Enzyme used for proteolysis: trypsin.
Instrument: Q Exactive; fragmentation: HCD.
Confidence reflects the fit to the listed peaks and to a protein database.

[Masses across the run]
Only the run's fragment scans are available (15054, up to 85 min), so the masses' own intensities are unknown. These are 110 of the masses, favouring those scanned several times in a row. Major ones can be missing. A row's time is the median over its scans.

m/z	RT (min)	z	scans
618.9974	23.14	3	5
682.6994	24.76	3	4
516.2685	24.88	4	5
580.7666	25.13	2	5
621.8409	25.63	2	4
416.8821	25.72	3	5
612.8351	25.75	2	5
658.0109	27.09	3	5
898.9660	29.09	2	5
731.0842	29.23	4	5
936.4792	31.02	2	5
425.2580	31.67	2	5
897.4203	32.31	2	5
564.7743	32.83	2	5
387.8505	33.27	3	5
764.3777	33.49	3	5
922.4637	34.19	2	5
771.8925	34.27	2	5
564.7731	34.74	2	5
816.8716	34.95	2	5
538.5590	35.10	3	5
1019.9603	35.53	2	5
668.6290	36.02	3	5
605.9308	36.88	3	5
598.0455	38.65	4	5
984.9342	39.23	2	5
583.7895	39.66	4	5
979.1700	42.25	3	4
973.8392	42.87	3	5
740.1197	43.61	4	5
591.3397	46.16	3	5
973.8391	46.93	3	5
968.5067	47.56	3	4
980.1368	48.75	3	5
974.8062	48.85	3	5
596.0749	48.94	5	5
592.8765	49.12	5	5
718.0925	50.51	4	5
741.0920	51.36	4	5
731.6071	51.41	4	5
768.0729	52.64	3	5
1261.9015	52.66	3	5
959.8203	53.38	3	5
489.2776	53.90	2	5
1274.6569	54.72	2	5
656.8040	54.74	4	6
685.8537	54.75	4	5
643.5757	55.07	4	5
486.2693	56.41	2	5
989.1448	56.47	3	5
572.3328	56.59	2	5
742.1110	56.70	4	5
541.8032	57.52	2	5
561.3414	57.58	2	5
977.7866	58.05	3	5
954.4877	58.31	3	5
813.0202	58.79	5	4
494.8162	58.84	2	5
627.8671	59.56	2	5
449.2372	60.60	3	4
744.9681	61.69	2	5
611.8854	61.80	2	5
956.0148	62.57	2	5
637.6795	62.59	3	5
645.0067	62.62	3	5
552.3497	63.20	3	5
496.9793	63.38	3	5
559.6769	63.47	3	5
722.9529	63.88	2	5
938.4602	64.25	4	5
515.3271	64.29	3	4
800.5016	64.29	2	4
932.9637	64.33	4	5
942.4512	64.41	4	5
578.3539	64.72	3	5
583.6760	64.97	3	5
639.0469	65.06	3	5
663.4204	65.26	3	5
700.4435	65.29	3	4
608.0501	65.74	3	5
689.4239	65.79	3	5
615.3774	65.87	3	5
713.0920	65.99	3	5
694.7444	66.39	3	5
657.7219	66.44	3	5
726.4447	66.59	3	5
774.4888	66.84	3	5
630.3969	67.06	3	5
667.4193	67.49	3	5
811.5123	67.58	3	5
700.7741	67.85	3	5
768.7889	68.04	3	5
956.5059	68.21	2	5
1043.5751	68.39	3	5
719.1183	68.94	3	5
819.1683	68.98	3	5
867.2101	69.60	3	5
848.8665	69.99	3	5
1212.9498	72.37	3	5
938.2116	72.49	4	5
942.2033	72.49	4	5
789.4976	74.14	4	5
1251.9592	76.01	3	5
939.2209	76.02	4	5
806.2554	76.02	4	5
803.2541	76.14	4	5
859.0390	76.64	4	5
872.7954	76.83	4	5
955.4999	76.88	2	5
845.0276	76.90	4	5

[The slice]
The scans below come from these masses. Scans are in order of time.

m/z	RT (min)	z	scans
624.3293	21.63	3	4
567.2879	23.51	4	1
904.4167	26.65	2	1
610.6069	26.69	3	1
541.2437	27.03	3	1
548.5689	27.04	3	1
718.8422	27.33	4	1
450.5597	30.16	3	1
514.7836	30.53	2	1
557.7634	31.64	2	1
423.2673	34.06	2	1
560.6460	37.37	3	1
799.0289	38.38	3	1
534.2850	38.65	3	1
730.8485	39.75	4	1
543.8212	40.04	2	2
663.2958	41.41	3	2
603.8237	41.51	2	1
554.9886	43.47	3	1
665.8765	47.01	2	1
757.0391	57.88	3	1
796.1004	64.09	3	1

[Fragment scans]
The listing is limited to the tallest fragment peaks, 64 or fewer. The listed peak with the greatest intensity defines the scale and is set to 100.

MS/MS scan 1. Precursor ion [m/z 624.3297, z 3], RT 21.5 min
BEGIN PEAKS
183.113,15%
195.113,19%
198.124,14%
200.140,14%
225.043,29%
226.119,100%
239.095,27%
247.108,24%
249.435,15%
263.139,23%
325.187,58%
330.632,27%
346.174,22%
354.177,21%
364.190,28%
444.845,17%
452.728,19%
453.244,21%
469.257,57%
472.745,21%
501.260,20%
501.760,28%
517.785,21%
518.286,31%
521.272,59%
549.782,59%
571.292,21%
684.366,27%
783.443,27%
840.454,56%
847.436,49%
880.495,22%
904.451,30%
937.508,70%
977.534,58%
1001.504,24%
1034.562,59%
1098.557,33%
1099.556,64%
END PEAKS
Peak assignments: none made
Top candidate: no peptide assigned

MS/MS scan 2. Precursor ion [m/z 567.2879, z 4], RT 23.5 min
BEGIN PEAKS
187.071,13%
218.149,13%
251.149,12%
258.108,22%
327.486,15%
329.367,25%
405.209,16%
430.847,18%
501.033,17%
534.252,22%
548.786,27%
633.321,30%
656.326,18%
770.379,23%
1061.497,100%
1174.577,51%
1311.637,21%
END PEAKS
Peak assignments:
405.209	y3
534.252	y4
633.321	y5
770.379	y6
1061.497	y9
1174.577	y10
1311.637	y11
656.326	y11(2+)
187.071	internal GE
251.149	internal HI
258.108	internal AGE
Top candidate: VAAGEAGGITQHIGAYHVETER [0.90]

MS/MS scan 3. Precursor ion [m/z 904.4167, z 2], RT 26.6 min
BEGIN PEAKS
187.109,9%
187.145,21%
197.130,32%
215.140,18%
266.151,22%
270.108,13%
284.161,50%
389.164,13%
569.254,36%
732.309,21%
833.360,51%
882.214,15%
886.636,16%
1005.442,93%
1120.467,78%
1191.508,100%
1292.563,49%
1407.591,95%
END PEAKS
Peak assignments:
569.254	y4
732.309	y5
833.360	y6
1005.442	y8
1120.467	y9
1191.508	y10
1292.563	y11
1407.591	y12
215.140	b2
389.164	y3-17
197.130	b2-18
284.161	b3-18
187.145	a2
187.109	internal SV
Top candidate: ITSVDTADTATYYC[+57.0215]AR [0.99]

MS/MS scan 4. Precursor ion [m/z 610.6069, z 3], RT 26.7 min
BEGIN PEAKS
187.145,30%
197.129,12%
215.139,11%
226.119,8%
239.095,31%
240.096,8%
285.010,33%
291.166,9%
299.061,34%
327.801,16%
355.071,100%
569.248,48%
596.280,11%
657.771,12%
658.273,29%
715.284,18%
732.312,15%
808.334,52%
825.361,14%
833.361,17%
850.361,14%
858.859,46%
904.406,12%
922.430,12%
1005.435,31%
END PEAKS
Compared with scan 3, the neutral mass is about 21.98 Da heavier. Shared peaks include that scan's b2, y4, y5, y6 and y8.
Peak assignments:
569.248	y4
732.312	y5
833.361	y6
904.406	y7
1005.435	y8
657.771	y11(2+)
715.284	y12(2+)
808.334	y14(2+)
858.859	y15(2+)
215.139	b2
825.361	b8
197.129	b2-18
187.145	a2
Top candidate: ITSVDTADTATYYC[+57.0215]AR and a sodium ion in place of a proton (+21.982 Da), position not fixed by the fragments [0.90]

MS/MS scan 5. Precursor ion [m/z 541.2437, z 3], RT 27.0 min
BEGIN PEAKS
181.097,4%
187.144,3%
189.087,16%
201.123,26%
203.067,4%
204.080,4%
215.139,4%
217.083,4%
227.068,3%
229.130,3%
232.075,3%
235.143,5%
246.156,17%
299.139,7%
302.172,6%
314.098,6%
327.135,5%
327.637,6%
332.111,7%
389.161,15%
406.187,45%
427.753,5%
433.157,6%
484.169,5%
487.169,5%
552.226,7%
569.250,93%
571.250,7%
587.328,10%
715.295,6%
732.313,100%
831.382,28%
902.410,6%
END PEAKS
Peak assignments:
246.156	y2
406.187	y3
569.250	y4
732.313	y5
831.382	y6
201.123	b2
302.172	b3
229.130	y2-17
389.161	y3-17
552.226	y4-17
187.144	internal LT-28
189.087	internal TS
203.067	internal DS
204.080	internal C[+57.0215]A-28
215.139	internal LT
217.083	internal SE
232.075	internal C[+57.0215]A
299.139	internal YY-28
314.098	internal SED-18
327.135	internal YY
332.111	internal SED
433.157	internal TSED
Top candidate: SLTSEDSAVYYC[+57.0215]AR [0.99]

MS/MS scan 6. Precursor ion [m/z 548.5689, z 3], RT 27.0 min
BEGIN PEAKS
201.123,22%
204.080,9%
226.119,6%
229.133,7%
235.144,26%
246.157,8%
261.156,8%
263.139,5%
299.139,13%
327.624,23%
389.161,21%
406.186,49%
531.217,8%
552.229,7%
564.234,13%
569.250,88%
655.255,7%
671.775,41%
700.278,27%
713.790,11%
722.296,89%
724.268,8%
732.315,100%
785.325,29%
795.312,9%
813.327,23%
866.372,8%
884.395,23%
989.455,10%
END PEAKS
Relative to scan 5, this peptide measures about 21.98 Da heavier. Shared peaks include that scan's b2, y2, y3, y4 and y5.
Peak assignments:
246.157	y2
406.186	y3
569.250	y4
732.315	y5
989.455	y8
671.775	y11(2+)
722.296	y12(2+)
201.123	b2
655.255	b6
813.327	b8
229.133	y2-17
389.161	y3-17
552.229	y4-17
713.790	y12-17(2+)
724.268	b7-18
795.312	b8-18
235.144	internal VY-28
263.139	internal VY
Top candidate: SLTSEDSAVYYC[+57.0215]AR plus a sodium ion in place of a proton (+21.982 Da), site not determined [0.90]

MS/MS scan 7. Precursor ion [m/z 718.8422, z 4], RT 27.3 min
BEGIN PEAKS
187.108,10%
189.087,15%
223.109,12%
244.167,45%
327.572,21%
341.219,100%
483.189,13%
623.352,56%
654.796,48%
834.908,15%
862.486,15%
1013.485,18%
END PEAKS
Peak assignments:
244.167	y2
341.219	y3
623.352	y6
862.486	y8-17
187.108	internal SV
Top candidate: ASESVDNYGISFM[+15.9949]NWFQQKPGQPPK picked at isotope +1 [0.40]; ASESVDNYGISFMNW[+15.9949]FQQKPGQPPK picked at isotope +1 [0.10]
The fragments leave the site open.

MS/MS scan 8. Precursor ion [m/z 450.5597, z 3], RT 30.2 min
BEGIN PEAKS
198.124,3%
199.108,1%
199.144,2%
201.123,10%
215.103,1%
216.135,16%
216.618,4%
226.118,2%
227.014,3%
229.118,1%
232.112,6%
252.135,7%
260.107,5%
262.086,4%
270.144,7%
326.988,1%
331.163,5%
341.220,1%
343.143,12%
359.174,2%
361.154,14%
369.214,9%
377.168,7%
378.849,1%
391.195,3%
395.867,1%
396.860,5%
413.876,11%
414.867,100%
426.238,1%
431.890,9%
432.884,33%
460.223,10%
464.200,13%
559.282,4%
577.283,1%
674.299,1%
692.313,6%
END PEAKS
Peak assignments:
377.168	y3
464.200	y4
577.283	y5
692.313	y6
201.123	b2
361.154	b3
460.223	b4
674.299	y6-18
343.143	b3-18
331.163	internal SKD
359.174	internal C[+57.0215]VV
Top candidate: VTC[+57.0215]VVVDISKDD [0.99]

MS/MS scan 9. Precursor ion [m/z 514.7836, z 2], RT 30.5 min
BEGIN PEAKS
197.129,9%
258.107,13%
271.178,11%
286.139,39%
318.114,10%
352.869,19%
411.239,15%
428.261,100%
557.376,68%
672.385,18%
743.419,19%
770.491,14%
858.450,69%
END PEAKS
Peak assignments:
428.261	y4
271.178	y5(2+)
672.385	y6
743.419	y7
858.450	y8
286.139	b3
411.239	y4-17
197.129	internal PV
318.114	internal DAM
Top candidate: AVDAMIPVGR [0.99]

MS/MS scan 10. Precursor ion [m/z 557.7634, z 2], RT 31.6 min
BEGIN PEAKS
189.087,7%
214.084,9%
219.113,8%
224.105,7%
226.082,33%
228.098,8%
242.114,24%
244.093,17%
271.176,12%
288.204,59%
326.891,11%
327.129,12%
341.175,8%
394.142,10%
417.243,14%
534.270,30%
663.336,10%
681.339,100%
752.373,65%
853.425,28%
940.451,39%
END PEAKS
Peak assignments:
681.339	y5
752.373	y6
853.425	y7
940.451	y8
244.093	b3-18
189.087	internal ST
Top candidate: SSSTAYM[+15.9949]Q[-17.0265]LK [0.40]

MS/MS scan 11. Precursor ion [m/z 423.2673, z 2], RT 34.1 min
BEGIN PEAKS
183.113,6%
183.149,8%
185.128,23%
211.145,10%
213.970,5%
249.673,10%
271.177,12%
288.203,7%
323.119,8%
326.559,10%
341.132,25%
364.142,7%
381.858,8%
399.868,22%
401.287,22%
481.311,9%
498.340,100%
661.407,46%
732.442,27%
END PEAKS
Peak assignments:
288.203	y2
401.287	y3
498.340	y4
249.673	y4(2+)
661.407	y5
732.442	y6
185.128	b2
271.177	y2-17
481.311	y4-17
183.149	internal PI-28
211.145	internal PI
Top candidate: LAYPILR [0.99]

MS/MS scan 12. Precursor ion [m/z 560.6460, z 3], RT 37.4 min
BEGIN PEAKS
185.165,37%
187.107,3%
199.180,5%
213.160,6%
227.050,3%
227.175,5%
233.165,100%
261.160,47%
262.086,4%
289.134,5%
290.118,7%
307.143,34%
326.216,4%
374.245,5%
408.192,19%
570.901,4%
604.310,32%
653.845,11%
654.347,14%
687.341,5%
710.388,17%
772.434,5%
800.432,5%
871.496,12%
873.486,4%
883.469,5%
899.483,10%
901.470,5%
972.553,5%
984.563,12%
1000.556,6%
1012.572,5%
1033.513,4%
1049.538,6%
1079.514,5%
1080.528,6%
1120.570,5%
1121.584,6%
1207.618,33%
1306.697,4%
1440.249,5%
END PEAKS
Peak assignments:
307.143	y2
408.192	y3
1049.538	y9
1120.570	y10
1207.618	y11
604.310	y11(2+)
1306.697	y12
653.845	y12(2+)
710.388	y13(2+)
261.160	b2
374.245	b3
289.134	y2-18
290.118	y2-17
233.165	a2
185.165	internal LV-28
187.107	internal VS
199.180	internal LL-28
213.160	internal LV
227.175	internal LL
262.086	internal TC[+57.0215]
654.347	y12(2+)+i
Top candidate: FLLVSAGDRVTITC[+57.0215]K [0.99]

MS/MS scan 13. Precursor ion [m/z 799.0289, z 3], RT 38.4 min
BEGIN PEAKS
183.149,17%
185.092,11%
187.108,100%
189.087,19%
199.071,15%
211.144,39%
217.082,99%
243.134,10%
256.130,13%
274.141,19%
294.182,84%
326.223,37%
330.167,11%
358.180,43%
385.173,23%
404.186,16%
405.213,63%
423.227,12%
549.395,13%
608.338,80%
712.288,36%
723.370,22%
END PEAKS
Peak assignments: none made
Top candidate: no reliable match

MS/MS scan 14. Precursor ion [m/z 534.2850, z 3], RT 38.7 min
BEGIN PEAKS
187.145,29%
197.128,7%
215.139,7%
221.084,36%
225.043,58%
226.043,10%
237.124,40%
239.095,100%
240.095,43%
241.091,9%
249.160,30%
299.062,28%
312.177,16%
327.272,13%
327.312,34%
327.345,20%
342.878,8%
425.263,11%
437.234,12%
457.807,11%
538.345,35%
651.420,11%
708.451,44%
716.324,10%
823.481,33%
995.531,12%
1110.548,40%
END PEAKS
Peak assignments:
312.177	y2
425.263	y3
538.345	y4
651.420	y5
708.451	y6
823.481	y7
995.531	y9
1110.548	y10
215.139	b2
197.128	b2-18
187.145	a2
Top candidate: ITYIDGDN[+0.9840]GILLHR [0.99]

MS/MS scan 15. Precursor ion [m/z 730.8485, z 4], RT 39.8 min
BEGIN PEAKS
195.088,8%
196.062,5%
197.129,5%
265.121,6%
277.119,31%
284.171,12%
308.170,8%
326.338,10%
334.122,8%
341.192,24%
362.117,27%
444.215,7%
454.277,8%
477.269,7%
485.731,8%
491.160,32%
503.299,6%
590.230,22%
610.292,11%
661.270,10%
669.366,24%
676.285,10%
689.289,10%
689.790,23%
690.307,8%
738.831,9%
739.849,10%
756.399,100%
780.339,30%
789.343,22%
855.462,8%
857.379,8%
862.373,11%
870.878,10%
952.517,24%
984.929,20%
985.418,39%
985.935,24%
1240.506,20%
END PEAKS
Peak assignments:
284.171	y2
341.192	y3
454.277	y4
669.366	y6
756.399	y7
855.462	y8
952.517	y9
362.117	b3
491.160	b4
590.230	b5
661.270	b6
1240.506	b12
689.289	b13(2+)
789.343	b15(2+)
870.878	b16(2+)
984.929	b18(2+)
862.373	b16-17(2+)
334.122	a3
195.088	internal GH
197.129	internal PV
277.119	internal FE
308.170	internal AHV
477.269	internal VTYI
Top candidate: C[+39.9949]AFEVAAHDQGAHVTYIDPVSSQIGHK [0.70]

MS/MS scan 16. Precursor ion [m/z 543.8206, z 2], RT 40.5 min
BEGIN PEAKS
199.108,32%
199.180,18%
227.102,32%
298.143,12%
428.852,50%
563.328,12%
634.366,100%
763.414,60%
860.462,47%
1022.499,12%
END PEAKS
Peak assignments:
563.328	y5
634.366	y6
763.414	y7
860.462	y8
199.180	a2
199.108	internal PE-28
227.102	internal PE
Top candidate: LLPEAFAVAR [0.90]

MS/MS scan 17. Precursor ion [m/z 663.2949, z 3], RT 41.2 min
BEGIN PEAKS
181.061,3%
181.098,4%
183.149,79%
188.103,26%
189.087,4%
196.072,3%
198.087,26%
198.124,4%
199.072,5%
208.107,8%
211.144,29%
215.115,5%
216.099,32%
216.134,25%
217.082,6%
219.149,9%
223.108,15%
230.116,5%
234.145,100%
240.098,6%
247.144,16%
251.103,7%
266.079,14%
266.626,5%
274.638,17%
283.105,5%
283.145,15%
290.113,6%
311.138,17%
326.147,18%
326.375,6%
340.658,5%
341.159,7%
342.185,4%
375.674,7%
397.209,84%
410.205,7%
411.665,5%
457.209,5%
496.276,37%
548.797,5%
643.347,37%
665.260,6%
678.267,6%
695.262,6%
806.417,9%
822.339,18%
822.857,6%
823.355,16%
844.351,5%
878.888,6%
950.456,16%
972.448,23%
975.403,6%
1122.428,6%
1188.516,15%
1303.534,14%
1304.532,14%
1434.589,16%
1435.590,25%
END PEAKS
Peak assignments:
234.145	y2
397.209	y3
496.276	y4
643.347	y5
806.417	y6
950.456	y8
1188.516	y10
1303.534	y11
1434.589	y12
822.857	y14(2+)
216.099	b2
216.134	y2-18
198.087	b2-18
199.072	b2-17
326.147	b3-18
188.103	a2
183.149	internal PI-28
189.087	internal DT-28
211.144	internal PI
217.082	internal DT
219.149	internal FV-28
223.108	internal SY-28
230.116	internal TQ
247.144	internal FV
251.103	internal SY
283.145	internal YF-28
311.138	internal YF
342.185	internal PIM
410.205	internal YFV
457.209	internal PIMD
1304.532	y11+i
1435.590	y12+i
Top candidate: NTQPIMDTDGSYFVYSK, carrying a sodium ion in place of a proton (+21.982 Da) at an undetermined site [0.90]

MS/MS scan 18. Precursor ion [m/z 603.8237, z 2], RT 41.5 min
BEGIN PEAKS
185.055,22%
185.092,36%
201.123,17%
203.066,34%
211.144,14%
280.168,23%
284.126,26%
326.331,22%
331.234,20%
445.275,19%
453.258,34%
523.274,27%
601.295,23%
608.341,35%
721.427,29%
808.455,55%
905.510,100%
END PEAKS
Peak assignments:
331.234	y3
445.275	y4
608.341	y5
721.427	y6
808.455	y7
905.510	y8
453.258	y8(2+)
203.066	b2
185.055	b2-18
284.126	b3-18
185.092	internal PS
201.123	internal SI
Top candidate: DSVPSIYNALK [0.99]

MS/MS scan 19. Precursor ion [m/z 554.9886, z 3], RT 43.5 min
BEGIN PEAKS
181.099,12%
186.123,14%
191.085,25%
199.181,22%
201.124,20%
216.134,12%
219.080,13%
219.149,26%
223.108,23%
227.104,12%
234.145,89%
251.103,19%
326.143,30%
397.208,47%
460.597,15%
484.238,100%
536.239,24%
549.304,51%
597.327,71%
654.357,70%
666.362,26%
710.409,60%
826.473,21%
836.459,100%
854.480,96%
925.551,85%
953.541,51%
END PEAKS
Peak assignments:
234.145	y2
397.208	y3
484.238	y4
597.327	y5
710.409	y6
654.357	b6
854.480	b8
953.541	b9
216.134	y2-18
836.459	b8-18
925.551	a9
201.124	internal LS
223.108	internal SY-28
227.104	internal PE
251.103	internal SY
Top candidate: GLTRPELSVLISYSK [0.99]

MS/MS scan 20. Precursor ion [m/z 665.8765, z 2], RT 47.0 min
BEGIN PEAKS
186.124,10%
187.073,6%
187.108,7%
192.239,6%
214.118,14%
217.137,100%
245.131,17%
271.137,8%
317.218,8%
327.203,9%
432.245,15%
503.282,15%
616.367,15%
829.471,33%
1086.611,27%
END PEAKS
Peak assignments:
317.218	y3
432.245	y4
503.282	y5
616.367	y6
829.471	y8
1086.611	y11
245.131	b2
217.137	a2
186.124	internal VN-28
187.073	internal AD
214.118	internal VN
271.137	internal GVN
327.203	internal NVL
Top candidate: MLTGVNVLADAVK [0.99]

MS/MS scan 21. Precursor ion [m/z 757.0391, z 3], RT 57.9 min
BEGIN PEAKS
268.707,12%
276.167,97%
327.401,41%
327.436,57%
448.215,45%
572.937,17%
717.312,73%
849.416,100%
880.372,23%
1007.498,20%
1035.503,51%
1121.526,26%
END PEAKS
Peak assignments:
276.167	y2
448.215	y4
717.312	y7
880.372	y8
1121.526	y11
849.416	b8
1035.503	b9
1007.498	a9
Top candidate: [-17.0265]-QRPGQGLEWIGAIYPGDGDTR [0.90]

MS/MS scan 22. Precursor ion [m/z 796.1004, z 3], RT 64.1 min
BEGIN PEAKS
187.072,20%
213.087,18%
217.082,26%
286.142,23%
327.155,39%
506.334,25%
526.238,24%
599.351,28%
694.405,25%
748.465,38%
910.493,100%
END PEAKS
Peak assignments:
506.334	y4
748.465	y6
217.082	b2
599.351	b5
910.493	b8
187.072	internal GE
213.087	internal PD
286.142	internal DIG
Top candidate: SELIRVPDIGSGEGEVIELFVK [0.60]

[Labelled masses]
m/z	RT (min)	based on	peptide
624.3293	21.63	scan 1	unlabelled
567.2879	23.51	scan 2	VAAGEAGGITQHIGAYHVETER
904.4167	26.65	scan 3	ITSVDTADTATYYC[+57.0215]AR
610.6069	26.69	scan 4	ITSVDTADTATYYC[+57.0215]AR with a sodium ion in place of a proton (+21.982 Da); the site is not settled
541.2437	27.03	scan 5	SLTSEDSAVYYC[+57.0215]AR
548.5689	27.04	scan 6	SLTSEDSAVYYC[+57.0215]AR with a sodium ion in place of a proton (+21.982 Da) (unlocalised)
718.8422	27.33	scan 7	ASESVDNYGISFM[+15.9949]NWFQQKPGQPPK picked at isotope +1 (only a guess)
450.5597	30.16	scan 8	VTC[+57.0215]VVVDISKDD
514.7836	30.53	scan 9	AVDAMIPVGR
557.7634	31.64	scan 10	SSSTAYM[+15.9949]Q[-17.0265]LK (only a guess)
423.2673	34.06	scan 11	LAYPILR
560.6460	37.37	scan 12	FLLVSAGDRVTITC[+57.0215]K
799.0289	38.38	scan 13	unlabelled
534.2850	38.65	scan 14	ITYIDGDN[+0.9840]GILLHR
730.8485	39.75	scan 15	C[+39.9949]AFEVAAHDQGAHVTYIDPVSSQIGHK (uncertain)
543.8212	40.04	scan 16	LLPEAFAVAR
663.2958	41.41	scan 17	NTQPIMDTDGSYFVYSK plus a sodium ion in place of a proton (+21.982 Da), site not determined
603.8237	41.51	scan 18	DSVPSIYNALK
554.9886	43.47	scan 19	GLTRPELSVLISYSK
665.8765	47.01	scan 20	MLTGVNVLADAVK
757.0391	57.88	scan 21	[-17.0265]-QRPGQGLEWIGAIYPGDGDTR
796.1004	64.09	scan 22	SELIRVPDIGSGEGEVIELFVK (uncertain)